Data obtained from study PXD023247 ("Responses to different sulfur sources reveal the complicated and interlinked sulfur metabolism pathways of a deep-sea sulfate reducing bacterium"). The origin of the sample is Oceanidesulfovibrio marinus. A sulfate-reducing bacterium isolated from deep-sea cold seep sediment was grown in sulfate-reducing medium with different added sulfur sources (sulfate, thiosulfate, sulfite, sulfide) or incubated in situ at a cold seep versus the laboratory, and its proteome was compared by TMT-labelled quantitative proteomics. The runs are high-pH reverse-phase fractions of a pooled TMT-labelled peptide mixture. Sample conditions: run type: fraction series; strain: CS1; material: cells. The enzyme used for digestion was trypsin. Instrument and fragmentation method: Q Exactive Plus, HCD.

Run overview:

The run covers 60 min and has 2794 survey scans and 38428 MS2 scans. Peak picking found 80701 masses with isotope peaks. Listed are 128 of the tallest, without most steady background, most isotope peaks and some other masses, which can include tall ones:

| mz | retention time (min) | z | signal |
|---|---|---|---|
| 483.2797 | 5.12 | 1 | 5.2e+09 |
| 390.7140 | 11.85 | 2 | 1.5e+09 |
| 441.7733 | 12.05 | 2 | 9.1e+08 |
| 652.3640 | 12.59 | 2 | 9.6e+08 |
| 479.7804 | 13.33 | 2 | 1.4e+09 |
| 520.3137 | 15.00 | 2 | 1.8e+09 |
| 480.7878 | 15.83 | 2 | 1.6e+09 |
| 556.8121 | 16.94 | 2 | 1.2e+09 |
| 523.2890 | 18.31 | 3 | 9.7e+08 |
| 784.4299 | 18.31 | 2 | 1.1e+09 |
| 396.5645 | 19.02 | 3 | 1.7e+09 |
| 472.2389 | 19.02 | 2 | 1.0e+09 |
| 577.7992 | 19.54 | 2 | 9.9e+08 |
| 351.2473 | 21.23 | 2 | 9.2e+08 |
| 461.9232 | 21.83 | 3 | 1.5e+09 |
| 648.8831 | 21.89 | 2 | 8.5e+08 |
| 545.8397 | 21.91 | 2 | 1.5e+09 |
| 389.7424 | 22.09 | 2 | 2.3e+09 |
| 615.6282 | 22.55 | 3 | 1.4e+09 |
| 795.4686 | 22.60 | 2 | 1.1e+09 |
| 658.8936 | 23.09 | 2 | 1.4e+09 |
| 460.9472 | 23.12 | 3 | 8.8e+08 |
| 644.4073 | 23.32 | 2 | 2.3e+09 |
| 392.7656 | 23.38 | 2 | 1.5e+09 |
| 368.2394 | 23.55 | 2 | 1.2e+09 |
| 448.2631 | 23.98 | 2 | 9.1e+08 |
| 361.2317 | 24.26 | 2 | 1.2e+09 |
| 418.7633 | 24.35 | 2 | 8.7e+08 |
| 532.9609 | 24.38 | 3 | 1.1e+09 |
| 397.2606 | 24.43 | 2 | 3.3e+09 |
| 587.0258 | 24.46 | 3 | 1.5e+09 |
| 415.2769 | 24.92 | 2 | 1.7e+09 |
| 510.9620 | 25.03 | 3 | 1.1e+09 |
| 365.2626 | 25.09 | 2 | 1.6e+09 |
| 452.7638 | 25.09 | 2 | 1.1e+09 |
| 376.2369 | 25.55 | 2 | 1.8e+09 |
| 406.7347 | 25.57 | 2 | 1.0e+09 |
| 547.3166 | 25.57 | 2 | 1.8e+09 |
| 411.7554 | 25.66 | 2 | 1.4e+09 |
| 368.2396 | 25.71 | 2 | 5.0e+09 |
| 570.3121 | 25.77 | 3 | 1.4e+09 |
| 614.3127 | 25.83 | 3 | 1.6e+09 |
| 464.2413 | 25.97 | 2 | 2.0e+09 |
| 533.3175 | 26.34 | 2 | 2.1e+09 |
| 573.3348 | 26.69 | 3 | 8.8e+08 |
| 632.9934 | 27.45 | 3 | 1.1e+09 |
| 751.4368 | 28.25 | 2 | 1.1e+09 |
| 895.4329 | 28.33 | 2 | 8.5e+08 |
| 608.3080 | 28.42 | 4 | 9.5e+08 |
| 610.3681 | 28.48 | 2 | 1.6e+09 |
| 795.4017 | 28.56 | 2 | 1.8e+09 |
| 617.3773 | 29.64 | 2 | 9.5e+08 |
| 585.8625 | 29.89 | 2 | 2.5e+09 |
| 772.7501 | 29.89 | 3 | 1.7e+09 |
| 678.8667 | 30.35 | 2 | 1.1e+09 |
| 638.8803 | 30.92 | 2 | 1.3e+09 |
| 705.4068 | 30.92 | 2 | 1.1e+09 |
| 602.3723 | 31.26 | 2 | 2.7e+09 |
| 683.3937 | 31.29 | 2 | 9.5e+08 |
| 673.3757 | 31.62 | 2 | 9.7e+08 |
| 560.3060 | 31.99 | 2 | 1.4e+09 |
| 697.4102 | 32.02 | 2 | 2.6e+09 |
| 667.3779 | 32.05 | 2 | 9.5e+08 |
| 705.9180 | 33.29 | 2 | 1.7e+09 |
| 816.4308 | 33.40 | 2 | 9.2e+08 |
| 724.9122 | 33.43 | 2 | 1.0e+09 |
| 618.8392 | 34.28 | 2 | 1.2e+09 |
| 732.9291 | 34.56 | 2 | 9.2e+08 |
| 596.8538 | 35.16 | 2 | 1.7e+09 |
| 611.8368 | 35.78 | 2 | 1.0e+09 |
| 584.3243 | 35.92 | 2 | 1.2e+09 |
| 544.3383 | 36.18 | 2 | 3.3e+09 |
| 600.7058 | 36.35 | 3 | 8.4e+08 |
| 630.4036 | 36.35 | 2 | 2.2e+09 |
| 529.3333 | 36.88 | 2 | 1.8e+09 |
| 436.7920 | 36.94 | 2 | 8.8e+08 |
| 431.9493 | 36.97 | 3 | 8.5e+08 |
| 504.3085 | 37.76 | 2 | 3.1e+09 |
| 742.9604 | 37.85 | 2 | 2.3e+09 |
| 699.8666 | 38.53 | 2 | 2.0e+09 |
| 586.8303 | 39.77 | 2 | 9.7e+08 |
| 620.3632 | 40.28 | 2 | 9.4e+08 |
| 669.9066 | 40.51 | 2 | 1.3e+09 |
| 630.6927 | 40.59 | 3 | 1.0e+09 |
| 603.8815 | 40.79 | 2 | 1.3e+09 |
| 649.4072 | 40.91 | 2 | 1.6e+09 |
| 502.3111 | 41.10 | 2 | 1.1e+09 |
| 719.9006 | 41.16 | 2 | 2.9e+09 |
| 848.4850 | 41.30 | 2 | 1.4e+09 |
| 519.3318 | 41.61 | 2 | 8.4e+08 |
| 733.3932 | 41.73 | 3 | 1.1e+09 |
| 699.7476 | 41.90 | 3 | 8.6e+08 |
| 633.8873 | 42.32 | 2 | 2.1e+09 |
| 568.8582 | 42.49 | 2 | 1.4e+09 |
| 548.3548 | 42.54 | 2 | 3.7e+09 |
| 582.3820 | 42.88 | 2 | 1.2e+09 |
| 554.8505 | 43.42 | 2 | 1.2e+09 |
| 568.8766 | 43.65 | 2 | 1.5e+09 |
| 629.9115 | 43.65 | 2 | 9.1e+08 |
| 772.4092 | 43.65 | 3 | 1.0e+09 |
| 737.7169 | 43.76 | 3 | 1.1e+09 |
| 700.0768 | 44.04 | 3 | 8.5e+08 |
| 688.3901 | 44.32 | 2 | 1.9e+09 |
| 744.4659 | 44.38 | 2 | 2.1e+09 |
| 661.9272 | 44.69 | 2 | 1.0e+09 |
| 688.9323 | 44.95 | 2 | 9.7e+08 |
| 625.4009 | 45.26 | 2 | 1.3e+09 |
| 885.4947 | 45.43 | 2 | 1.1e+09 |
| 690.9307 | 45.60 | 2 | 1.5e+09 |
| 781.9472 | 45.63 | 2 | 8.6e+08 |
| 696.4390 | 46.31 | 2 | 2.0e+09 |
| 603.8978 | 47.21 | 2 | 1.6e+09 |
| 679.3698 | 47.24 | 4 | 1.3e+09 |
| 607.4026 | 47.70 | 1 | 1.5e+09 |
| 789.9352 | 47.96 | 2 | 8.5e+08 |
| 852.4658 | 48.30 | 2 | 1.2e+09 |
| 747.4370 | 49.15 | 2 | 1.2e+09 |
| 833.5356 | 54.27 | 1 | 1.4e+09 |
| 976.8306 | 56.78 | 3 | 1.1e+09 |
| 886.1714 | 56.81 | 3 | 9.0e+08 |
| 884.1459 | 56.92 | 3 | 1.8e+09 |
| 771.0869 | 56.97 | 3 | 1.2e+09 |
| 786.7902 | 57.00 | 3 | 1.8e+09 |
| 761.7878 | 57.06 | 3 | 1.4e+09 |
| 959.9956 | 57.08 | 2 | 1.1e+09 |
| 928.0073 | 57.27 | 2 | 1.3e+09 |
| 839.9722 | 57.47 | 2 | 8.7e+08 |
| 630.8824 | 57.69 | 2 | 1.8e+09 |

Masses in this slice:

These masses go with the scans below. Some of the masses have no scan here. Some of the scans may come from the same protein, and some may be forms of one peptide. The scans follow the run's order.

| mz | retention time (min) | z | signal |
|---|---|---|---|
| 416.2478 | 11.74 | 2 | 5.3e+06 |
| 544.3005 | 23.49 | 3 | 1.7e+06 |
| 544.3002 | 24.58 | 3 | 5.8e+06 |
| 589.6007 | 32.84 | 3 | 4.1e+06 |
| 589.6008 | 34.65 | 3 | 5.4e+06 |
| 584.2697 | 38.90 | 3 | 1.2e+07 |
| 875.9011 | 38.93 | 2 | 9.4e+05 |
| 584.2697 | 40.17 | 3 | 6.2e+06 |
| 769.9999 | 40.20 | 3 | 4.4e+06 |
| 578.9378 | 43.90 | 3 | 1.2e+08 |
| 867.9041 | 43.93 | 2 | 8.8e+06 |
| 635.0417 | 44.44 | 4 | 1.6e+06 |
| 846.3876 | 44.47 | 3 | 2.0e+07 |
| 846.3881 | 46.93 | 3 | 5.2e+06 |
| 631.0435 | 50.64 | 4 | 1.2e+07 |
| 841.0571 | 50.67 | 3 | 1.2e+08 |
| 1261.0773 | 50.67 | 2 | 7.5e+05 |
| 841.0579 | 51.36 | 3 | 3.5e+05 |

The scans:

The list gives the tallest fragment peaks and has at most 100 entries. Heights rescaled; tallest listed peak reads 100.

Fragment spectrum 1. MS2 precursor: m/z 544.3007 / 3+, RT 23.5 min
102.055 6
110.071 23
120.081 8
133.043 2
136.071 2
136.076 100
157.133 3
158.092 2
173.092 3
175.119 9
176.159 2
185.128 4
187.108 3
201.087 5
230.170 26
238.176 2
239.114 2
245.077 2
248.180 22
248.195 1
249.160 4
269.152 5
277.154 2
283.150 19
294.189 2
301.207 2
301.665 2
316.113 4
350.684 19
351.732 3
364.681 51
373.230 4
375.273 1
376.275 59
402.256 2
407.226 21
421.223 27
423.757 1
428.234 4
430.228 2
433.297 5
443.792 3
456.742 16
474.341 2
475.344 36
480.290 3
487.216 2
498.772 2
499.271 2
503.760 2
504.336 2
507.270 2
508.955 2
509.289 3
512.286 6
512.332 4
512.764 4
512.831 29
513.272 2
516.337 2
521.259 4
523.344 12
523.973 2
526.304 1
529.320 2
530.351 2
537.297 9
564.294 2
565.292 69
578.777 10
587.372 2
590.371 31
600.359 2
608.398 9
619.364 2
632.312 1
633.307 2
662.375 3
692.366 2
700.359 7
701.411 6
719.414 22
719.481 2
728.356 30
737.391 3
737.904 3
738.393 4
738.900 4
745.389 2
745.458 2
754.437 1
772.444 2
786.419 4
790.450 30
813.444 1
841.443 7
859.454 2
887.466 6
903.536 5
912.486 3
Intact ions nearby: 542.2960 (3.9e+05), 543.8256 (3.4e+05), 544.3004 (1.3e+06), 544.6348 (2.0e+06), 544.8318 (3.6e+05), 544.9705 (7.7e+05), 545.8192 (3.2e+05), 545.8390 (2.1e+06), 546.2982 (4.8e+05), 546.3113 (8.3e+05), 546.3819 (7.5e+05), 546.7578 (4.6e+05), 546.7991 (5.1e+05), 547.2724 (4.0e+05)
Assignments:
y1: 376.275
y2: 475.344
y2++: 238.176
y3: 590.371
y4: 719.414
y5: 790.450
y6: 903.536
b2: 428.234
b3: 565.292
b3++: 283.150
b4: 728.356
b4++: 364.681
b5: 841.443
b5++: 421.223
b6: 912.486
b6++: 456.742
b7++: 521.259
b8++: 578.777
y5-H2O: 772.444
a3: 537.297
a4: 700.359
a5: 813.444
int. LA-CO: 157.133
int. AE-CO: 173.092
int. LA: 185.128
int. AE: 201.087
int. ED: 245.077
int. YL-CO: 249.160
int. YL: 277.154
int. AED: 316.113
imm. E: 102.055
imm. H: 110.071
imm. Y: 136.076
whole tag: 230.170
Candidate: (+229.16)-ES(-18.01)HYLAEDVK(+229.16) [about even] or (+229.16)-E(-18.01)SHYLAEDVK(+229.16) [less likely]
Too few site-determining ions to place the modification firmly.
Source protein: 4Fe-4S dicluster domain-containing protein (E8L03_20395, A0ABX6NLN1)

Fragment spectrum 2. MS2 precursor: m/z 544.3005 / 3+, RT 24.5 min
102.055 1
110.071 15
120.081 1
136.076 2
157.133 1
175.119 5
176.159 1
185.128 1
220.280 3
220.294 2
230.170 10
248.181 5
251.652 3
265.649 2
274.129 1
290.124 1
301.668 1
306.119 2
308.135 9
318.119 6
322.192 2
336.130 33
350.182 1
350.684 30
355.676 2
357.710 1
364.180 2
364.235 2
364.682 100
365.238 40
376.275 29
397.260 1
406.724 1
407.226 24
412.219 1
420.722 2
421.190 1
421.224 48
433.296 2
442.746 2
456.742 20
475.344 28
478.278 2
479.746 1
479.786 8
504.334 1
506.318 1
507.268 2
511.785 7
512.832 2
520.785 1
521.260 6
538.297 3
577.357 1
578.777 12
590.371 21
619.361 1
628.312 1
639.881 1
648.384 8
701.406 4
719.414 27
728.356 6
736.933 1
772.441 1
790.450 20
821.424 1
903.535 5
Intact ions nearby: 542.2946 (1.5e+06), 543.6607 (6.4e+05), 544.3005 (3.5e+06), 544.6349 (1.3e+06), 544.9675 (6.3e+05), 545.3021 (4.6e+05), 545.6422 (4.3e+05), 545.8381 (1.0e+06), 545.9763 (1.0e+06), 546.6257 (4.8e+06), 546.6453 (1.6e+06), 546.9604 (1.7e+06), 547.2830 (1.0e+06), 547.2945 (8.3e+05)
Assignments:
y1: 376.275
y2: 475.344
y3: 590.371
y4: 719.414
y5: 790.450
y6: 903.535
b4: 728.356
b4++: 364.682
b5++: 421.224
b6++: 456.742
b7++: 521.260
b8++: 578.777
b9++: 628.312
y4-H2O: 701.406
y5-H2O: 772.441
b4-H2O++: 355.676
b5-H2O++: 412.219
parent-H2O+++: 538.297
int. LA-CO: 157.133
int. LA: 185.128
imm. E: 102.055
imm. H: 110.071
imm. Y: 136.076
whole tag: 230.170
Candidate: (+229.16)-ES(-18.01)HYLAEDVK(+229.16) [about even] or (+229.16)-E(-18.01)SHYLAEDVK(+229.16) [less likely]
Too few site-determining ions to place the modification firmly.
Source protein: 4Fe-4S dicluster domain-containing protein (E8L03_20395, A0ABX6NLN1)

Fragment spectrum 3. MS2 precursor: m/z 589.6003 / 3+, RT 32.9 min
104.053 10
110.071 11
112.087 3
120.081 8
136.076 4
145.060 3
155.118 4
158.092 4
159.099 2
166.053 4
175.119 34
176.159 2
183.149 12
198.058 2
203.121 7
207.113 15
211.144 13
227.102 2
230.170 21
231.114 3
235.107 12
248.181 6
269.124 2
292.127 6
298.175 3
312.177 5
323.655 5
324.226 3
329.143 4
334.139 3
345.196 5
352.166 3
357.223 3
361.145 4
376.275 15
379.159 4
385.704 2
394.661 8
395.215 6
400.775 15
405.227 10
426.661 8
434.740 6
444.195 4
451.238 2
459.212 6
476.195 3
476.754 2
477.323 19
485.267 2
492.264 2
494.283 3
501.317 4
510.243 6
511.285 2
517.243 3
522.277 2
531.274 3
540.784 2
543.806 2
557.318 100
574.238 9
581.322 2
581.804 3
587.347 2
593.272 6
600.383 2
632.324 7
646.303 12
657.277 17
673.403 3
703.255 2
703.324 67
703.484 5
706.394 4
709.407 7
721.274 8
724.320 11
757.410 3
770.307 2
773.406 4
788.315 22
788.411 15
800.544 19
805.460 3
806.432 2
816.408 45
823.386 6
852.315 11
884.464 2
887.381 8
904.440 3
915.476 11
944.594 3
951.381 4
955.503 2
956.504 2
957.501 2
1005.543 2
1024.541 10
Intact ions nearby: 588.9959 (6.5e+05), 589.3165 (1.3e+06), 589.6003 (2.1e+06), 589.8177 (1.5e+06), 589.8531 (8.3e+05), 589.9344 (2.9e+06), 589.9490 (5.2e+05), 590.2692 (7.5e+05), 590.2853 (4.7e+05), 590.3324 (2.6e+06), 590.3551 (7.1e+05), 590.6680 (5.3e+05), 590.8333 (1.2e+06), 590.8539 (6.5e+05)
Assignments:
y1: 175.119
y2: 312.177
y3: 459.212
y4: 574.238
y5: 721.274
y5++: 361.145
y6: 852.315
y6++: 426.661
y7: 951.381
y7++: 476.195
b1: 345.196
b2: 531.274
b3: 646.303
b4: 703.324
b5: 816.408
b6: 915.476
y1-NH3: 158.092
y3-CH4SO: 395.215
y4-CH4SO: 510.243
y5-CH4SO: 657.277
y5-CH4SO++: 329.143
y6-CH4SO: 788.315
y6-CH4SO++: 394.661
y7-CH4SO: 887.381
y7-CH4SO++: 444.195
a5: 788.411
imm. M: 104.053
imm. H: 110.071
imm. R-NH3: 112.087
whole tag: 230.170
Candidate: (+229.16)-DWDGIVMM(+15.99)DM(+15.99)HR [almost certain]
Source protein: 4Fe-4S dicluster domain-containing protein (E8L03_20395, A0ABX6NLN1)

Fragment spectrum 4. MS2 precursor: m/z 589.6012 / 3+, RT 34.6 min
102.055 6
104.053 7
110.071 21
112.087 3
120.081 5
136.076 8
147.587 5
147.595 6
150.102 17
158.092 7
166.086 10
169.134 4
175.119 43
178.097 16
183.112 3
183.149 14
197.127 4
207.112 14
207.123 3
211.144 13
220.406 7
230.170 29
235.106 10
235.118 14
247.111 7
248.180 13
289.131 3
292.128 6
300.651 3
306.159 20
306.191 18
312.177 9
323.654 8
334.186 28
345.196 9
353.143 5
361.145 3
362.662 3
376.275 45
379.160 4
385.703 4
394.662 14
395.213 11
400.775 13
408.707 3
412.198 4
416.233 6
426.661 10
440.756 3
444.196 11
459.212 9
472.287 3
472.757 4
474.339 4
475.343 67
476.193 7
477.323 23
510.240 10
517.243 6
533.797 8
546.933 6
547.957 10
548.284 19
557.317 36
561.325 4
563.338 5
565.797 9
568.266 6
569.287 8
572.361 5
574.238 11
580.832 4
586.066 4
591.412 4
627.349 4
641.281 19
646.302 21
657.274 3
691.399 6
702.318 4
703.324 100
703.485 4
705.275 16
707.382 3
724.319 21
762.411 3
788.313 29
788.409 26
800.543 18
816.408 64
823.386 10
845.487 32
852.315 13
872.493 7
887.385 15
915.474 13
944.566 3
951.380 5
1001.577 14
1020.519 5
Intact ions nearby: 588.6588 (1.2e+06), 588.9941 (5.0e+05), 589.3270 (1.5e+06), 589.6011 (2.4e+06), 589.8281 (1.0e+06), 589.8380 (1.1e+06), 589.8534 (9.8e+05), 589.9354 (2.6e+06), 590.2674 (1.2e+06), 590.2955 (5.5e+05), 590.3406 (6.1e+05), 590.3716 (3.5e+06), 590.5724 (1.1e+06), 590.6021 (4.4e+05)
Same precursor as scan 3, but 2 min later. A modification may sit on another residue here, which would move the fragments between the two sites. Recurring here: scan 3's y1, y2, y3, y4, y6, y6++, y7 and y7++.
Assignments:
y1: 175.119
y2: 312.177
y3: 459.212
y4: 574.238
y5: 705.275
y5++: 353.143
y6: 852.315
y6++: 426.661
y7: 951.380
y7++: 476.193
b1: 345.196
b3: 646.302
b4: 703.324
b5: 816.408
b6: 915.474
y1-NH3: 158.092
y3-CH4SO: 395.213
y4-CH4SO: 510.240
y5-CH4SO: 641.281
y6-CH4SO: 788.313
y6-CH4SO++: 394.662
y7-CH4SO: 887.385
y7-CH4SO++: 444.196
a5: 788.409
parent-CH4SO+++: 568.266
imm. M: 104.053
imm. H: 110.071
imm. R-NH3: 112.087
whole tag: 230.170
Candidate: (+229.16)-DWDGIVM(+15.99)MDM(+15.99)HR [highly likely]
Source protein: 4Fe-4S dicluster domain-containing protein (E8L03_20395, A0ABX6NLN1)

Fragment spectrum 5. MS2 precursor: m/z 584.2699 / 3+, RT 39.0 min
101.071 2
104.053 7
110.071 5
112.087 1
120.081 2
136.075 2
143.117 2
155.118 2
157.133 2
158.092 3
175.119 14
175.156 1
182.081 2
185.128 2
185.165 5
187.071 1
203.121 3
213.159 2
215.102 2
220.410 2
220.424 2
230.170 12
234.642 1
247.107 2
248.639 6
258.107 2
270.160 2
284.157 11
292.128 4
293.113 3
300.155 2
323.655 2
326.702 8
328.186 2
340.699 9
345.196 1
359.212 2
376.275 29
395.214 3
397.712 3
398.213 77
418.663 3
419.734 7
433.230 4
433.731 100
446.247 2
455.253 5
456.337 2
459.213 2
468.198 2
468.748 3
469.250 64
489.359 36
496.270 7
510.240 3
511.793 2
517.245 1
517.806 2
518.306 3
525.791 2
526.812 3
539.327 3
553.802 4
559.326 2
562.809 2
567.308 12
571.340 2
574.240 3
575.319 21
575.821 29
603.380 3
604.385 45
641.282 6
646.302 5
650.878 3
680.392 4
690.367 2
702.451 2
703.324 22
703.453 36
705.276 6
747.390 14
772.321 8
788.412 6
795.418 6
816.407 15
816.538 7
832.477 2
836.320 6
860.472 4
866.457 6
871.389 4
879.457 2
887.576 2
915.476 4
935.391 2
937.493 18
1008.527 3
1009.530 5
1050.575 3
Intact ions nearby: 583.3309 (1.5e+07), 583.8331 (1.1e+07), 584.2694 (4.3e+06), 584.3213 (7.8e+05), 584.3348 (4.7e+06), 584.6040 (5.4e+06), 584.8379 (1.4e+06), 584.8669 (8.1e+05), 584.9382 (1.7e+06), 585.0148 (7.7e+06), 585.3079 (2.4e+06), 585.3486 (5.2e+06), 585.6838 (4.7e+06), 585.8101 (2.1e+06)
Against scan 3, the neutral mass is about 15.99 Da lighter. Recurring here: that scan's b1, b3, b4, b5, b6, y1, y3 and y4. Shifted by that mass, divided by the ion's charge: scan 3's y5 to 705.276, y6 to 836.320, y6++ to 418.663, y7 to 935.391, y7++ to 468.198.
Assignments:
y1: 175.119
y3: 459.213
y4: 574.240
y5: 705.276
y6: 836.320
y6++: 418.663
y7: 935.391
y7++: 468.198
b1: 345.196
b3: 646.302
b4: 703.324
b5: 816.407
b6: 915.476
y1-NH3: 158.092
y3-CH4SO: 395.214
y4-CH4SO: 510.240
y5-CH4SO: 641.282
y6-CH4SO: 772.321
y7-CH4SO: 871.389
a5: 788.412
imm. M: 104.053
imm. H: 110.071
imm. R-NH3: 112.087
whole tag: 230.170
Candidate: (+229.16)-DWDGIVMMDM(+15.99)HR [highly likely]
Source protein: 4Fe-4S dicluster domain-containing protein (E8L03_20395, A0ABX6NLN1)
Probable co-eluting peptide: (+229.16)-EHAIDAAIVDLK(+229.16) [z=3] - y1 376.275, y2 489.359, b2 496.270, b3 567.308, y3 604.385, b4 680.392, y4 703.453, b5 795.418, y5 816.538, b6 866.457, y6 887.576, b7 937.493, b8 1050.575

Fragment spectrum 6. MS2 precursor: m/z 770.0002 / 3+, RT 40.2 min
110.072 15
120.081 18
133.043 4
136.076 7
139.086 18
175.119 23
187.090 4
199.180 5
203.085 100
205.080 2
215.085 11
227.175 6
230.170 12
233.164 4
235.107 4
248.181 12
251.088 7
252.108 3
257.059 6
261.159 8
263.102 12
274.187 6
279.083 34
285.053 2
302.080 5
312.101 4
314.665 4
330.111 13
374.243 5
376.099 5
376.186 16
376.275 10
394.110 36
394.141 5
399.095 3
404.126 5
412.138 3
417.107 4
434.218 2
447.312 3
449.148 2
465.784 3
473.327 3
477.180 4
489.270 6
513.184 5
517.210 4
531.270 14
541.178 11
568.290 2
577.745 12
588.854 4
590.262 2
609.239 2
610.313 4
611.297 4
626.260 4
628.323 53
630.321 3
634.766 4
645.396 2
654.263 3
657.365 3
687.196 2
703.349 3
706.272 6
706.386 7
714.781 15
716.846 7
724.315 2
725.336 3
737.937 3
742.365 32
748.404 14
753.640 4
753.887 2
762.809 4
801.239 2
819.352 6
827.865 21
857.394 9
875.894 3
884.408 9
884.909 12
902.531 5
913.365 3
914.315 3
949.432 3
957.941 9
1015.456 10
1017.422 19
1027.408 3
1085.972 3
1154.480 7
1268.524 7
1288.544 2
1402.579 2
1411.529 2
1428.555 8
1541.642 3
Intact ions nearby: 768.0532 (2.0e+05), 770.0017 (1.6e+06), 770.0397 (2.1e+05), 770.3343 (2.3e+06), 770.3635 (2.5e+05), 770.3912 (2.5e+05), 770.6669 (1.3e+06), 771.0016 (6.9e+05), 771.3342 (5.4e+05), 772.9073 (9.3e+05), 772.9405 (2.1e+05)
Assignments:
y1: 175.119
y2: 274.187
y3: 434.218
y4: 531.270
y5: 628.323
y5++: 314.665
y6: 742.365
y7: 857.394
y8: 1017.422
y9: 1154.480
y9++: 577.745
y10: 1268.524
y10++: 634.766
y11: 1428.555
y11++: 714.781
y12: 1541.642
y13++: 827.865
y14++: 884.408
y15++: 957.941
y16++: 1015.456
b2: 279.083
b3: 394.110
b4: 541.178
b5: 654.263
y5-NH3: 611.297
y6-NH3: 725.336
y11-NH3: 1411.529
y11-NH3++: 706.272
y12-NH3++: 762.809
y13-NH3++: 819.352
y14-NH3++: 875.894
y15-NH3++: 949.432
b2-CH4SO: 215.085
b3-CH4SO: 330.111
b3-H2O: 376.099
b4-CH4SO: 477.180
b5-CH4SO: 590.262
b6-CH4SO: 703.349
a2: 251.088
a4: 513.184
int. LL-CO: 199.180
int. LL: 227.175
int. FL-CO: 233.164
int. DF-CO: 235.107
int. NH: 252.108
int. FL: 261.159
int. DF: 263.102
int. FLL: 374.243
int. DFL: 376.186
int. C(+57.02)NH: 412.138
int. DFLL: 489.270
imm. H: 110.072
imm. F: 120.081
imm. C(cam): 133.043
y14++ iso1: 884.909
Candidate: MM(+15.99)DFLLLC(+57.02)NHC(+57.02)DNPPC(+57.02)VR [about even] or M(+15.99)MDFLLLC(+57.02)NHC(+57.02)DNPPC(+57.02)VR [about even]
Too few site-determining ions to place the modification firmly.
Source protein: 4Fe-4S dicluster domain-containing protein (E8L03_20395, A0ABX6NLN1)

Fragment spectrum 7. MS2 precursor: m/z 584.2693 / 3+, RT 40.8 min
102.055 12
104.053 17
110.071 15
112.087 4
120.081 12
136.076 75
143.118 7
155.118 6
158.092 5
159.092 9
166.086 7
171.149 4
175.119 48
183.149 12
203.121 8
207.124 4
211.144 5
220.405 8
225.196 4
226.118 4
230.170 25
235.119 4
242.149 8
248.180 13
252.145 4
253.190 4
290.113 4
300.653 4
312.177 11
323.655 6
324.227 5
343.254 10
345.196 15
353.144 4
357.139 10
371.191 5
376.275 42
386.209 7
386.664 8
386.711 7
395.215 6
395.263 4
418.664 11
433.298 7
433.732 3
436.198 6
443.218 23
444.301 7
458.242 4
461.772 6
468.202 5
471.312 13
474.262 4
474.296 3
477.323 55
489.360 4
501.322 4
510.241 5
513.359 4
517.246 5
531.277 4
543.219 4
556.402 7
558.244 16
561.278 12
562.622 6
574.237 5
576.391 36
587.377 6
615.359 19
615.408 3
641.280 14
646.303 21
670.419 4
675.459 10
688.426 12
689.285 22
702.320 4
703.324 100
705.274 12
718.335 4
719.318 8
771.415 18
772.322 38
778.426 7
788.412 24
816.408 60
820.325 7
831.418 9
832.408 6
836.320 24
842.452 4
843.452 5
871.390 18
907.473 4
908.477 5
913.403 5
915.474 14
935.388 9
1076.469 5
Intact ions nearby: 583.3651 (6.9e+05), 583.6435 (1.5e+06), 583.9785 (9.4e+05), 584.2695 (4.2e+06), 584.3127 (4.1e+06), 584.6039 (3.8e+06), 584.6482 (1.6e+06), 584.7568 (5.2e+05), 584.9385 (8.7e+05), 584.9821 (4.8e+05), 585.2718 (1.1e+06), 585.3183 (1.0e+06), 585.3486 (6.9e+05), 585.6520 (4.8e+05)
Same precursor as scan 5, but 2 min later. A modification may sit on another residue here, which would move the fragments between the two sites. The peaks in common include scan 5's b5, b6, y1, y5, y6, y6++, y7 and y7++.
Assignments:
y1: 175.119
y2: 312.177
y3: 443.218
y4: 558.244
y5: 705.274
y5++: 353.144
y6: 836.320
y6++: 418.664
y7: 935.388
y7++: 468.202
b1: 345.196
b2: 531.277
b3: 646.303
b4: 703.324
b5: 816.408
b6: 915.474
y1-NH3: 158.092
y5-CH4SO: 641.280
y6-CH4SO: 772.322
y6-CH4SO++: 386.664
y7-CH4SO: 871.390
y7-CH4SO++: 436.198
a5: 788.412
imm. M: 104.053
imm. H: 110.071
imm. R-NH3: 112.087
imm. W: 159.092
whole tag: 230.170
Candidate: (+229.16)-DWDGIVMM(+15.99)DMHR [more likely than not] or (+229.16)-DWDGIVM(+15.99)MDMHR [less likely]
Too few site-determining ions to place the modification firmly.
Source protein: 4Fe-4S dicluster domain-containing protein (E8L03_20395, A0ABX6NLN1)
Probable co-eluting peptide: (+229.16)-LMLTPHLEDEGLR [z=3] - b2 474.296, b3 587.377, b4 688.426, y6 718.335, y7 831.418

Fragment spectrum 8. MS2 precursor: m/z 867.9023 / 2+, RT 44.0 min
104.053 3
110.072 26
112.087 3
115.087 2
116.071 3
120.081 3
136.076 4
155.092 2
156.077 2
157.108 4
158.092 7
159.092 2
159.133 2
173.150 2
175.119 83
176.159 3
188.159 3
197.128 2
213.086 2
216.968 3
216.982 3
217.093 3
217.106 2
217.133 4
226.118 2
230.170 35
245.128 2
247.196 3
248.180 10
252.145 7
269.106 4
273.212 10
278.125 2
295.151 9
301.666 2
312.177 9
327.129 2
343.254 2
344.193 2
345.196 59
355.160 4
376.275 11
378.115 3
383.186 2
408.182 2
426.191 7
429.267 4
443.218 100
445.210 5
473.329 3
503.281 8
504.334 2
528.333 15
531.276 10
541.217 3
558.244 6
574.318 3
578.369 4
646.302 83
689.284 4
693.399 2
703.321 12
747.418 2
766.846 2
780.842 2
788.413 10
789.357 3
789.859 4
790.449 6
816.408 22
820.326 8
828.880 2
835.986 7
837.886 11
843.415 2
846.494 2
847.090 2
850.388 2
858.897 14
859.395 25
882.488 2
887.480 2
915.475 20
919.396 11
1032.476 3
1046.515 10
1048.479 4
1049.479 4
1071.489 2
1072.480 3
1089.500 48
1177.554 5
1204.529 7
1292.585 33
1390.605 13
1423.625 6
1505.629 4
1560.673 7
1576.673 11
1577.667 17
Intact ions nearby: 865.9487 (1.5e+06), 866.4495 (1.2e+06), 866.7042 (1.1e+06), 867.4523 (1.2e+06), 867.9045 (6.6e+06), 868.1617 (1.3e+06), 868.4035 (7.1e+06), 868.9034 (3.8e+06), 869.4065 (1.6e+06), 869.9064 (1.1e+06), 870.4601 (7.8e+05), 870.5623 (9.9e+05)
Relative to scan 5, the neutral mass is about 16.00 Da lighter. Shared peaks include scan 5's b1, b3, b4, b5, b6 and y1. Shifted by that mass: scan 5's y3 to 443.218, y4 to 558.244, y5 to 689.284, y6 to 820.326, y7 to 919.396.
Assignments:
y1: 175.119
y2: 312.177
y3: 443.218
y4: 558.244
y5: 689.284
y6: 820.326
y7: 919.396
y8: 1032.476
y9: 1089.500
y10: 1204.529
y11: 1390.605
b1: 345.196
b2: 531.276
b3: 646.302
b4: 703.321
b5: 816.408
b6: 915.475
b7: 1046.515
b8: 1177.554
b9: 1292.585
b10: 1423.625
b11: 1560.673
b11++: 780.842
y1-H2O: 157.108
y1-NH3: 158.092
y2-NH3: 295.151
y3-NH3: 426.191
y4-NH3: 541.217
y9-H2O: 1071.489
y9-NH3: 1072.480
a2: 503.281
a5: 788.413
a6: 887.480
parent-H2O++: 858.897
parent-NH3++: 859.395
int. MH: 269.106
int. MMD: 378.115
imm. M: 104.053
imm. H: 110.072
imm. R-NH3: 112.087
imm. W: 159.092
whole tag: 230.170
Candidate: (+229.16)-DWDGIVMMDMHR [almost certain]
Source protein: 4Fe-4S dicluster domain-containing protein (E8L03_20395, A0ABX6NLN1)

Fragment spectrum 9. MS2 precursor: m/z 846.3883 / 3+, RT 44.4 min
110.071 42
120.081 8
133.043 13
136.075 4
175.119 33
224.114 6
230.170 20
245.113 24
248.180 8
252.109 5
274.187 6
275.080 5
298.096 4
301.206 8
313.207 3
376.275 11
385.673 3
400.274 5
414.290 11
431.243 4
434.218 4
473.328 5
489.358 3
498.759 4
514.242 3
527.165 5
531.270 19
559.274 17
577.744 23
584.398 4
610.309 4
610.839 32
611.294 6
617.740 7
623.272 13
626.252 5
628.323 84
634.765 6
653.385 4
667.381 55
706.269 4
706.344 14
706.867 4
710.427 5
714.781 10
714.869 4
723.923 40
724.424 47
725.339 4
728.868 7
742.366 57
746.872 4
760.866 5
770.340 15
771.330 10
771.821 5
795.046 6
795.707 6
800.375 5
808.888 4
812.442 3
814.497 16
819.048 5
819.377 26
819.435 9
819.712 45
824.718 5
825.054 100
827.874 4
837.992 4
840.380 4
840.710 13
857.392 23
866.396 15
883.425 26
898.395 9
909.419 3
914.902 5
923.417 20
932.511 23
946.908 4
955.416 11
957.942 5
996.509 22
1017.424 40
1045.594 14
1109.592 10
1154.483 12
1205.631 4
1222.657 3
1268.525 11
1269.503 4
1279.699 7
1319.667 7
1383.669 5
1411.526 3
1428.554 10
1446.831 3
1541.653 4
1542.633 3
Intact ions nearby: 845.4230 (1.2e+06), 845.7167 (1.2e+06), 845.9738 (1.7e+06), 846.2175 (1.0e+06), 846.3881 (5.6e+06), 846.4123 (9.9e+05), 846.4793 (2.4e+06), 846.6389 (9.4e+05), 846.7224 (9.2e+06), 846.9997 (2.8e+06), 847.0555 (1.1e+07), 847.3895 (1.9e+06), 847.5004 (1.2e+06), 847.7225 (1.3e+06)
Assignments:
y1: 175.119
y2: 274.187
y3: 434.218
y4: 531.270
y5: 628.323
y6: 742.366
y7: 857.392
y8: 1017.424
y9: 1154.483
y9++: 577.744
y10: 1268.525
y10++: 634.765
y11: 1428.554
y11++: 714.781
y12++: 771.330
y15++: 957.942
b3: 623.272
b4: 770.340
b5: 883.425
b6: 996.509
b7: 1109.592
b9: 1383.669
b10++: 760.866
b12++: 898.395
b13++: 955.416
y4-NH3: 514.242
y5-NH3: 611.294
y6-NH3: 725.339
y10-NH3++: 626.252
y11-NH3: 1411.526
y11-NH3++: 706.269
b3-CH4SO: 559.274
b4-CH4SO: 706.344
b6-CH4SO: 932.511
b7-CH4SO: 1045.594
b8-CH4SO: 1205.631
b9-CH4SO: 1319.667
b13-NH3++: 946.908
parent-CH4SO+++: 825.054
parent-H2O+++: 840.380
parent-NH3+++: 840.710
int. NH-CO: 224.114
int. NH: 252.109
int. C(+57.02)N: 275.080
int. HC(+57.02): 298.096
int. NHC(+57.02)D: 527.165
imm. H: 110.071
imm. F: 120.081
imm. C(cam): 133.043
whole tag: 230.170
Candidate: (+229.16)-M(+15.99)MDFLLLC(+57.02)NHC(+57.02)DNPPC(+57.02)VR [about even] or (+229.16)-MM(+15.99)DFLLLC(+57.02)NHC(+57.02)DNPPC(+57.02)VR [about even]
Too few site-determining ions to place the modification firmly.
Source protein: 4Fe-4S dicluster domain-containing protein (E8L03_20395, A0ABX6NLN1)

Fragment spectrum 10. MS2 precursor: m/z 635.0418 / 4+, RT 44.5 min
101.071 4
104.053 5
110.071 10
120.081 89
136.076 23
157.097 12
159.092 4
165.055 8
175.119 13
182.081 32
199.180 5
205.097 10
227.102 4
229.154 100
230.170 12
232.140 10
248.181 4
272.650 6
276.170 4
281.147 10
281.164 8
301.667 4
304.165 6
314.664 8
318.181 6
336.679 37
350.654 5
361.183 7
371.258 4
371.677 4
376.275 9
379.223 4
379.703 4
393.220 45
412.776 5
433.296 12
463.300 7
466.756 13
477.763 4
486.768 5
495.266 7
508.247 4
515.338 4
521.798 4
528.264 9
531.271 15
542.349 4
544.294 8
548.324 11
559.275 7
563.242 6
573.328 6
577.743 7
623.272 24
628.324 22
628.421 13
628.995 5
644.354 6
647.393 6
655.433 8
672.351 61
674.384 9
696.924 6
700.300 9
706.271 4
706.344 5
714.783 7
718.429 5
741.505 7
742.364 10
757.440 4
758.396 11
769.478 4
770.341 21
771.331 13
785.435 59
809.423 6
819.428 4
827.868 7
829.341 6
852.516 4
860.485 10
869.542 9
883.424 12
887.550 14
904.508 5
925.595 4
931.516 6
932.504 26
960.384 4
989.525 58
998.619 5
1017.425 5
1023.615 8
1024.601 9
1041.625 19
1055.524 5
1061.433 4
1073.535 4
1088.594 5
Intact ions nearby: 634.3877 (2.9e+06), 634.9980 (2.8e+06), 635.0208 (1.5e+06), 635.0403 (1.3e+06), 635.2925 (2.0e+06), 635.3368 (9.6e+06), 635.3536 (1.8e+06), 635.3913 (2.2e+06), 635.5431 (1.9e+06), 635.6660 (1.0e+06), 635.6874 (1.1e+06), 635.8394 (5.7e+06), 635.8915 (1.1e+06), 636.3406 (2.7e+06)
Assignments:
y1: 175.119
y4: 531.271
y5: 628.324
y5++: 314.664
y6: 742.364
y8: 1017.425
y9++: 577.743
y11++: 714.783
y12++: 771.331
y13++: 827.868
b2: 508.247
b3: 623.272
b4: 770.341
b5: 883.424
y11-NH3++: 706.271
b3-CH4SO: 559.275
b4-CH4SO: 706.344
b5-CH4SO: 819.428
b6-CH4SO: 932.504
imm. M: 104.053
imm. H: 110.071
imm. F: 120.081
whole tag: 230.170
Candidate: (+229.16)-M(+15.99)MDFLLLC(+57.02)NHC(+57.02)DNPPC(+57.02)VR [about even] or (+229.16)-MM(+15.99)DFLLLC(+57.02)NHC(+57.02)DNPPC(+57.02)VR [about even]
Too few site-determining ions to place the modification firmly.
Source protein: 4Fe-4S dicluster domain-containing protein (E8L03_20395, A0ABX6NLN1)
Probable co-eluting peptide: (+229.16)-VVSILTTMEHSDEGR [z=3] - y2 232.140, y3 361.183, b3 515.338, y5 563.242, b4 628.421, y6 700.300, b5 741.505, y7 829.341, y8 960.384, y9 1061.433

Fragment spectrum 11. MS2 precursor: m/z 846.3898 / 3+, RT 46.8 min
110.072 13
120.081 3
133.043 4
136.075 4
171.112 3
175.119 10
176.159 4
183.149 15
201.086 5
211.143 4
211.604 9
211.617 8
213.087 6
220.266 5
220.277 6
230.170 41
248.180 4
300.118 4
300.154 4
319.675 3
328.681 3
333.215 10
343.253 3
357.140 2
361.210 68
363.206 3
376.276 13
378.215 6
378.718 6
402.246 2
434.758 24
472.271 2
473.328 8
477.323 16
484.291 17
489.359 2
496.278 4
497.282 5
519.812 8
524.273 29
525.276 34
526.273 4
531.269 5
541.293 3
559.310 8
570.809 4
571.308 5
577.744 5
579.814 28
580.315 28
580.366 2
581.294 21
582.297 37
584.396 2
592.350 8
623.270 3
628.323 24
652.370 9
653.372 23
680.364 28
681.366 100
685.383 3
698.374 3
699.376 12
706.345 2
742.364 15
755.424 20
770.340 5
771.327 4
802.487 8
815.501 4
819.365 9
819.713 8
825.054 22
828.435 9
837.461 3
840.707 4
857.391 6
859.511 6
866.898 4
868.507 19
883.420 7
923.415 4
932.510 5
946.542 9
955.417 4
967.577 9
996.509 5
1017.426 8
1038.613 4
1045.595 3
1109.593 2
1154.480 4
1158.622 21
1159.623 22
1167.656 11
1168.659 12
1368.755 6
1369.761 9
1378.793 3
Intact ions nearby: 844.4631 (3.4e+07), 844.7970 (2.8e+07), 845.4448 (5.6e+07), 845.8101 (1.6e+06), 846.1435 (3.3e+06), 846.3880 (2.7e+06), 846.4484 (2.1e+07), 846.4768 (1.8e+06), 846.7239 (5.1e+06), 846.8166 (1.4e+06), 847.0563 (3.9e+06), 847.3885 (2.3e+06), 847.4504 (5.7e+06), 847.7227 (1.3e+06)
Assignments:
y1: 175.119
y4: 531.269
y5: 628.323
y6: 742.364
y7: 857.391
y8: 1017.426
y9: 1154.480
y9++: 577.744
y12++: 771.327
b1: 361.210
b3: 623.270
b4: 770.340
b5: 883.420
b6: 996.509
b7: 1109.593
b13++: 955.417
b4-CH4SO: 706.345
b6-CH4SO: 932.510
b7-CH4SO: 1045.595
a1: 333.215
parent-CH4SO+++: 825.054
parent-NH3+++: 840.707
imm. H: 110.072
imm. F: 120.081
imm. C(cam): 133.043
whole tag: 230.170
Candidate: (+229.16)-MM(+15.99)DFLLLC(+57.02)NHC(+57.02)DNPPC(+57.02)VR [highly likely] or (+229.16)-M(+15.99)MDFLLLC(+57.02)NHC(+57.02)DNPPC(+57.02)VR [less likely]
Too few site-determining ions to place the modification firmly.
Source protein: 4Fe-4S dicluster domain-containing protein (E8L03_20395, A0ABX6NLN1)
Probable co-eluting peptide: (+229.16)-NGASPVLVAEPIPDSGPLDTK(+229.16) [z=3] - y1 376.276, b3 472.271, y2 477.323, y3 592.350, b6 755.424, y5 802.487, y6 859.511, b7 868.507, y7 946.542, b8 967.577, b9 1038.613, y9 1158.622, b10 1167.656, y11 1368.755

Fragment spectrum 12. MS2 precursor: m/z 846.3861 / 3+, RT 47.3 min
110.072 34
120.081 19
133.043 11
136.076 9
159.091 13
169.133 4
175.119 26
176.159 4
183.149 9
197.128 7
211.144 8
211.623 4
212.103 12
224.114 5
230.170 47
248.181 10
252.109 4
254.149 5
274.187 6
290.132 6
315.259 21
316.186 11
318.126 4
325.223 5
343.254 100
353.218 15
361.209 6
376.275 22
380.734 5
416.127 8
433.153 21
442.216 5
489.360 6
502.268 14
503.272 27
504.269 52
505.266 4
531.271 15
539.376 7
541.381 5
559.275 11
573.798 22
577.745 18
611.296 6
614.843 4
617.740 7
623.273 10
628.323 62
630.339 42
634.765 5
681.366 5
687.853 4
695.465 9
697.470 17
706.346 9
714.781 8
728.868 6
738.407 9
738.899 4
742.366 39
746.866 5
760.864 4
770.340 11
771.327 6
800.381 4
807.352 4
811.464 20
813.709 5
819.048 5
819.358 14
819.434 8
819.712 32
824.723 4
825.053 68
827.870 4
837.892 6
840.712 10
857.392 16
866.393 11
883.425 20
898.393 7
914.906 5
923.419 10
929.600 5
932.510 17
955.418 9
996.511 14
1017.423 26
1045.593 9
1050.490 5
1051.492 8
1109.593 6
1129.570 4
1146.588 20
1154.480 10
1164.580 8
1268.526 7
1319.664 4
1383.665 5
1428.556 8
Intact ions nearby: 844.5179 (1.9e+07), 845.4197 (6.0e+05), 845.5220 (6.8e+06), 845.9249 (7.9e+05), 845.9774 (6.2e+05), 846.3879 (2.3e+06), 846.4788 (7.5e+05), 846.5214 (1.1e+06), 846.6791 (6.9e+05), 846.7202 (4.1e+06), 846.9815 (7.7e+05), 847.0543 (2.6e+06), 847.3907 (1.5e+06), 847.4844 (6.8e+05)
Same precursor as scan 11. Shared peaks include scan 11's y4, y5, y6, y7, y8, y9, y9++ and y12++.
Assignments:
y1: 175.119
y2: 274.187
y4: 531.271
y5: 628.323
y6: 742.366
y7: 857.392
y8: 1017.423
y9: 1154.480
y9++: 577.745
y10: 1268.526
y10++: 634.765
y11: 1428.556
y11++: 714.781
y12++: 771.327
y13++: 827.870
b1: 361.209
b3: 623.273
b4: 770.340
b5: 883.425
b6: 996.511
b7: 1109.593
b9: 1383.665
b10++: 760.864
b12++: 898.393
b13++: 955.418
y5-NH3: 611.296
y13-NH3++: 819.358
b3-CH4SO: 559.275
b4-CH4SO: 706.346
b6-CH4SO: 932.510
b7-CH4SO: 1045.593
b9-CH4SO: 1319.664
parent-CH4SO+++: 825.053
parent-NH3+++: 840.712
imm. H: 110.072
imm. F: 120.081
imm. C(cam): 133.043
whole tag: 230.170
Candidate: (+229.16)-MM(+15.99)DFLLLC(+57.02)NHC(+57.02)DNPPC(+57.02)VR [highly likely] or (+229.16)-M(+15.99)MDFLLLC(+57.02)NHC(+57.02)DNPPC(+57.02)VR [less likely]
Too few site-determining ions to place the modification firmly.
Source protein: 4Fe-4S dicluster domain-containing protein (E8L03_20395, A0ABX6NLN1)

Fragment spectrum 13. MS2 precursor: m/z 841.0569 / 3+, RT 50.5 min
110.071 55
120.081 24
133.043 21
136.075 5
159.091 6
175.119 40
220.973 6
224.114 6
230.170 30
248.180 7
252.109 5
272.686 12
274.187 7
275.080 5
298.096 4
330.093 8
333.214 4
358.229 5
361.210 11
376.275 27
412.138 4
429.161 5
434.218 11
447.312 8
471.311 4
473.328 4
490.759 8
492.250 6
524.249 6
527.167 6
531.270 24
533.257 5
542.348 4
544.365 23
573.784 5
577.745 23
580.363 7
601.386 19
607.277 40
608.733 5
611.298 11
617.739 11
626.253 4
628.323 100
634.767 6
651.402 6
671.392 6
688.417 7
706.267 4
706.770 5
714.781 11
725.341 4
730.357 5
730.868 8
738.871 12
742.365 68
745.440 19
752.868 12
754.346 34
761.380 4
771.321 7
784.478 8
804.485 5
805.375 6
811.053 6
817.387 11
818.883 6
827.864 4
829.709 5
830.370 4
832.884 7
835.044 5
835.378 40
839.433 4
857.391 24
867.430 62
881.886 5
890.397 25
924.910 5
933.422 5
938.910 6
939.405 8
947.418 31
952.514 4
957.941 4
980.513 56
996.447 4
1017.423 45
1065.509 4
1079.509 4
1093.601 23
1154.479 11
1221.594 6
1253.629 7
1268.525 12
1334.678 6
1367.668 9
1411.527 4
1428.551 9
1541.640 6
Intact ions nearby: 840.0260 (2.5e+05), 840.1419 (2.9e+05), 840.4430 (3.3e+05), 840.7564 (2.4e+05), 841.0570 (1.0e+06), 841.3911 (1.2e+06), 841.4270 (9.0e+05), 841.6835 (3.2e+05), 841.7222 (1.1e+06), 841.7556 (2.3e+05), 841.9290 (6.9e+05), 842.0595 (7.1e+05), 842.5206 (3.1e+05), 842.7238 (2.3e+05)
Compared with scan 12, the neutral mass is about 15.99 Da lighter. The peaks in common include that scan's y9, y9++, y10, y10++, y11, y11++, y12++ and y13++. Shifted by that mass: scan 12's b3 to 607.277, b4 to 754.346, b5 to 867.430, b6 to 980.513, b7 to 1093.601.
Assignments:
y1: 175.119
y2: 274.187
y3: 434.218
y4: 531.270
y5: 628.323
y6: 742.365
y7: 857.391
y8: 1017.423
y9: 1154.479
y9++: 577.745
y10: 1268.525
y10++: 634.767
y11: 1428.551
y11++: 714.781
y12: 1541.640
y12++: 771.321
y13++: 827.864
y15++: 957.941
b1: 361.210
b2: 492.250
b3: 607.277
b4: 754.346
b5: 867.430
b6: 980.513
b7: 1093.601
b8: 1253.629
b9: 1367.668
b10++: 752.868
b11++: 832.884
b12++: 890.397
b13++: 947.418
y5-NH3: 611.298
y6-NH3: 725.341
y10-NH3++: 626.253
y11-NH3: 1411.527
y11-NH3++: 706.267
b12-NH3++: 881.886
b13-NH3++: 938.910
a1: 333.214
a5: 839.433
a6: 952.514
parent-H2O+++: 835.044
parent-NH3+++: 835.378
int. NH-CO: 224.114
int. NH: 252.109
int. C(+57.02)N: 275.080
int. HC(+57.02): 298.096
int. C(+57.02)NH: 412.138
int. NHC(+57.02)D: 527.167
imm. H: 110.071
imm. F: 120.081
imm. C(cam): 133.043
whole tag: 230.170
y11-NH3++ iso1: 706.770
b13-NH3++ iso1: 939.405
Candidate: (+229.16)-MMDFLLLC(+57.02)NHC(+57.02)DNPPC(+57.02)VR [almost certain]
Source protein: 4Fe-4S dicluster domain-containing protein (E8L03_20395, A0ABX6NLN1)

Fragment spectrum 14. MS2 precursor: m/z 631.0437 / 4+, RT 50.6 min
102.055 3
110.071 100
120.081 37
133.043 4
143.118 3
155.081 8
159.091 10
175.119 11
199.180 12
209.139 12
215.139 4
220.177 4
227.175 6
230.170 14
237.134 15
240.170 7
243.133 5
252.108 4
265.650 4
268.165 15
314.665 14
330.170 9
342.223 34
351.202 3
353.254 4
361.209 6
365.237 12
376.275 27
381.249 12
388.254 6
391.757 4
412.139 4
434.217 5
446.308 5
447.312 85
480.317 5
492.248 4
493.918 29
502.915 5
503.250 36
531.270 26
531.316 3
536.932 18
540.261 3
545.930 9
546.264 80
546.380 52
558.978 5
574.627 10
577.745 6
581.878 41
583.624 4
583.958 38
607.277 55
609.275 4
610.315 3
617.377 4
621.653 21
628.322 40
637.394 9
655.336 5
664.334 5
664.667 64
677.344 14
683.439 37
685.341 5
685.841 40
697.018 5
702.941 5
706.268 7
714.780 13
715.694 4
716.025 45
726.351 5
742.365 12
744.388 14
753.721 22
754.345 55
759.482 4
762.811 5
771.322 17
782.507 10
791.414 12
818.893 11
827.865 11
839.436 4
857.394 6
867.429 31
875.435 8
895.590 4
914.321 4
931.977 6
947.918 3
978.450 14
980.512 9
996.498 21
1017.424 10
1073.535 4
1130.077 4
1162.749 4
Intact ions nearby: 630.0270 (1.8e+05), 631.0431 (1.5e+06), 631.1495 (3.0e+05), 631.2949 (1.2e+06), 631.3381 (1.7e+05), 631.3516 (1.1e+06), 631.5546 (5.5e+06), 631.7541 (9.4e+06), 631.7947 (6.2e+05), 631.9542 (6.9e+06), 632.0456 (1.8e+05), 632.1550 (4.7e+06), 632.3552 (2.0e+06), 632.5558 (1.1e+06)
The same neutral mass as scan 13, in a different charge state and at about the same time. The peaks in common include scan 13's y5, y6, y7, y8, y9++, y11++, y12++ and y13++.
Assignments:
y1: 175.119
y3: 434.217
y4: 531.270
y5: 628.322
y5++: 314.665
y6: 742.365
y7: 857.394
y8: 1017.424
y9++: 577.745
y11++: 714.780
y12++: 771.322
y13++: 827.865
b1: 361.209
b2: 492.248
b3: 607.277
b4: 754.345
b5: 867.429
b6: 980.512
y11-NH3++: 706.268
y12-NH3++: 762.811
a4: 726.351
a5: 839.436
int. C(+57.02)NH: 412.139
imm. H: 110.071
imm. F: 120.081
imm. C(cam): 133.043
whole tag: 230.170
Candidate: (+229.16)-MMDFLLLC(+57.02)NHC(+57.02)DNPPC(+57.02)VR [almost certain]
Source protein: 4Fe-4S dicluster domain-containing protein (E8L03_20395, A0ABX6NLN1)

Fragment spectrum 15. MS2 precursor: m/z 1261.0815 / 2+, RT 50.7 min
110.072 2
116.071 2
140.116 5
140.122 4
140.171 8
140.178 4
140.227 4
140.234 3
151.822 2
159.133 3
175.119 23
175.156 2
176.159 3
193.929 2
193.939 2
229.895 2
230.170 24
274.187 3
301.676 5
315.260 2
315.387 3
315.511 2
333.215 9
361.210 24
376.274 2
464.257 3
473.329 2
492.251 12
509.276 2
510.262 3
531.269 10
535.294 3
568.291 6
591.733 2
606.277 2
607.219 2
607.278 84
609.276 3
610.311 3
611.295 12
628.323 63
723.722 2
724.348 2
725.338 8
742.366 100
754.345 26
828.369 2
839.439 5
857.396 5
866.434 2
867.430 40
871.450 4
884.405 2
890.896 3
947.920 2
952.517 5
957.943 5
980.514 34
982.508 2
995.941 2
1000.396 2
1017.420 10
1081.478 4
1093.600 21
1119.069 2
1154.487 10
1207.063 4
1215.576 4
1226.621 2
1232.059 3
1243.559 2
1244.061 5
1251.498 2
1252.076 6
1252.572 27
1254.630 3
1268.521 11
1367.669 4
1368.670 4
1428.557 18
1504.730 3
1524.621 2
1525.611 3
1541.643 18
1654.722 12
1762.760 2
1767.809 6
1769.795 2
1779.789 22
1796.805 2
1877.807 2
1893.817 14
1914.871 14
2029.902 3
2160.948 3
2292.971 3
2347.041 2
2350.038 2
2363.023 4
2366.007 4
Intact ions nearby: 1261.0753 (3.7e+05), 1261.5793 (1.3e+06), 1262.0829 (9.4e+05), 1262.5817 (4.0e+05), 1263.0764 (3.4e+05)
Same neutral mass as scan 13, in a different charge state and at about the same time. The peaks in common include that scan's y6, y7, y8, y9, y10, y11, y12 and y15++.
Assignments:
y1: 175.119
y2: 274.187
y4: 531.269
y5: 628.323
y6: 742.366
y7: 857.396
y8: 1017.420
y9: 1154.487
y10: 1268.521
y11: 1428.557
y12: 1541.643
y13: 1654.722
y14: 1767.809
y14++: 884.405
y15: 1914.871
y15++: 957.943
y16: 2029.902
y17: 2160.948
b1: 361.210
b2: 492.251
b3: 607.278
b4: 754.345
b5: 867.430
b6: 980.514
b7: 1093.600
b9: 1367.669
b10: 1504.730
b12: 1779.789
b13: 1893.817
b14++: 995.941
b17: 2347.041
y5-NH3: 611.295
y6-NH3: 725.338
y8-NH3: 1000.396
y10-NH3: 1251.498
y12-NH3: 1524.621
b12-NH3: 1762.760
a1: 333.215
a2: 464.257
a5: 839.439
a6: 952.517
parent-H2O++: 1252.076
parent-NH3++: 1252.572
imm. H: 110.072
whole tag: 230.170
b9 iso1: 1368.670
Candidate: (+229.16)-MMDFLLLC(+57.02)NHC(+57.02)DNPPC(+57.02)VR [almost certain]
Source protein: 4Fe-4S dicluster domain-containing protein (E8L03_20395, A0ABX6NLN1)

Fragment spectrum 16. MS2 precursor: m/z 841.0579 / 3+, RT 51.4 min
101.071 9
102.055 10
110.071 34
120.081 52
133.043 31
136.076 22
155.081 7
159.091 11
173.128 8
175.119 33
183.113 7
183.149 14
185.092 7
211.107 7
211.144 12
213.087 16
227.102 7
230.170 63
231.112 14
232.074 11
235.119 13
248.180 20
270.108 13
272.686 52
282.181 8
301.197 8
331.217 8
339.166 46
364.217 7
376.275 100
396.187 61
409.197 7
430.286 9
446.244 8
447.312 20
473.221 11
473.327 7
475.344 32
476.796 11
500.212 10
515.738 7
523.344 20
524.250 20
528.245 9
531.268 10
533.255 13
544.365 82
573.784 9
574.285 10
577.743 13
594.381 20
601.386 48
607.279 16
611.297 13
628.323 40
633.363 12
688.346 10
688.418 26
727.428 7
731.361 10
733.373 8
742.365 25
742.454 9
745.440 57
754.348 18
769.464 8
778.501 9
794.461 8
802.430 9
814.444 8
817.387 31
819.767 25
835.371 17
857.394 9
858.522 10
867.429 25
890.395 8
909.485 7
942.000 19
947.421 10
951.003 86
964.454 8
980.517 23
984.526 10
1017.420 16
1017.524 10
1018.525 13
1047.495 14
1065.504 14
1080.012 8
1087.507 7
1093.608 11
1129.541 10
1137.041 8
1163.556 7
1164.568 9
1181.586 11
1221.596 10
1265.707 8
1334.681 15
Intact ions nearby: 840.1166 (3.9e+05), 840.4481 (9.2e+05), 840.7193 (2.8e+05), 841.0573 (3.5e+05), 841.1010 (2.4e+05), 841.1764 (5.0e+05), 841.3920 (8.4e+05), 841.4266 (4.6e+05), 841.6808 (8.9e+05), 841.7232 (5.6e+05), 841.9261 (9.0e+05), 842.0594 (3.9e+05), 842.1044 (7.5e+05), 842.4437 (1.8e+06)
Same precursor as scan 13. Shared peaks include that scan's b13++, y1, y4, y5, y6, y7, y8 and y9++.
Assignments:
y1: 175.119
y4: 531.268
y5: 628.323
y6: 742.365
y7: 857.394
y8: 1017.420
y9++: 577.743
b3: 607.279
b4: 754.348
b5: 867.429
b6: 980.517
b7: 1093.608
b12++: 890.395
b13++: 947.421
y5-NH3: 611.297
y8-H2O++: 500.212
parent-NH3+++: 835.371
imm. H: 110.071
imm. F: 120.081
imm. C(cam): 133.043
whole tag: 230.170
Candidate: (+229.16)-MMDFLLLC(+57.02)NHC(+57.02)DNPPC(+57.02)VR [almost certain]
Source protein: 4Fe-4S dicluster domain-containing protein (E8L03_20395, A0ABX6NLN1)

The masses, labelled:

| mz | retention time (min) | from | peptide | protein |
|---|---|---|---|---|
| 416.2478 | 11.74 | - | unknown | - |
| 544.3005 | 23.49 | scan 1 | (+229.16)-ES(-18.01)HYLAEDVK(+229.16) (site uncertain) | 4Fe-4S dicluster domain-containing protein (A0ABX6NLN1) |
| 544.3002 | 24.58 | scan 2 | (+229.16)-ES(-18.01)HYLAEDVK(+229.16) (site uncertain) | 4Fe-4S dicluster domain-containing protein (A0ABX6NLN1) |
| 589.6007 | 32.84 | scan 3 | (+229.16)-DWDGIVMM(+15.99)DM(+15.99)HR | 4Fe-4S dicluster domain-containing protein (A0ABX6NLN1) |
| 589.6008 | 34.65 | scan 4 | (+229.16)-DWDGIVM(+15.99)MDM(+15.99)HR | 4Fe-4S dicluster domain-containing protein (A0ABX6NLN1) |
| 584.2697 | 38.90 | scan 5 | (+229.16)-DWDGIVMMDM(+15.99)HR | 4Fe-4S dicluster domain-containing protein (A0ABX6NLN1) |
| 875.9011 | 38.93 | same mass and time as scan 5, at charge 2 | (+229.16)-DWDGIVMMDM(+15.99)HR | 4Fe-4S dicluster domain-containing protein (A0ABX6NLN1) |
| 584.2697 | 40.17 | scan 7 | (+229.16)-DWDGIVMM(+15.99)DMHR (site uncertain) | 4Fe-4S dicluster domain-containing protein (A0ABX6NLN1) |
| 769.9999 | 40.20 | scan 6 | MM(+15.99)DFLLLC(+57.02)NHC(+57.02)DNPPC(+57.02)VR (site uncertain) | 4Fe-4S dicluster domain-containing protein (A0ABX6NLN1) |
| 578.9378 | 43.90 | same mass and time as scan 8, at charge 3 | (+229.16)-DWDGIVMMDMHR | 4Fe-4S dicluster domain-containing protein (A0ABX6NLN1) |
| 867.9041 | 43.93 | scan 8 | (+229.16)-DWDGIVMMDMHR | 4Fe-4S dicluster domain-containing protein (A0ABX6NLN1) |
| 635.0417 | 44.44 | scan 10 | (+229.16)-M(+15.99)MDFLLLC(+57.02)NHC(+57.02)DNPPC(+57.02)VR (site uncertain) | 4Fe-4S dicluster domain-containing protein (A0ABX6NLN1) |
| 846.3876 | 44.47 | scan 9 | (+229.16)-M(+15.99)MDFLLLC(+57.02)NHC(+57.02)DNPPC(+57.02)VR (site uncertain) | 4Fe-4S dicluster domain-containing protein (A0ABX6NLN1) |
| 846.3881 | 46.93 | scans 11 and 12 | (+229.16)-MM(+15.99)DFLLLC(+57.02)NHC(+57.02)DNPPC(+57.02)VR (site uncertain) | 4Fe-4S dicluster domain-containing protein (A0ABX6NLN1) |
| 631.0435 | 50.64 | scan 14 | (+229.16)-MMDFLLLC(+57.02)NHC(+57.02)DNPPC(+57.02)VR | 4Fe-4S dicluster domain-containing protein (A0ABX6NLN1) |
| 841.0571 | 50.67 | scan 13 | (+229.16)-MMDFLLLC(+57.02)NHC(+57.02)DNPPC(+57.02)VR | 4Fe-4S dicluster domain-containing protein (A0ABX6NLN1) |
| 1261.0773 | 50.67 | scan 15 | (+229.16)-MMDFLLLC(+57.02)NHC(+57.02)DNPPC(+57.02)VR | 4Fe-4S dicluster domain-containing protein (A0ABX6NLN1) |
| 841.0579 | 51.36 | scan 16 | (+229.16)-MMDFLLLC(+57.02)NHC(+57.02)DNPPC(+57.02)VR | 4Fe-4S dicluster domain-containing protein (A0ABX6NLN1) |

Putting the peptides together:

- Scans 1, 2, 3, 4, 5, 6, 7, 8, 9, 10, 11, 12, 13, 14, 15 and 16: 3 peptides of 4Fe-4S dicluster domain-containing protein (E8L03_20395, A0ABX6NLN1). These scans cover residues 111-138 and 149-160 of its 266 residues.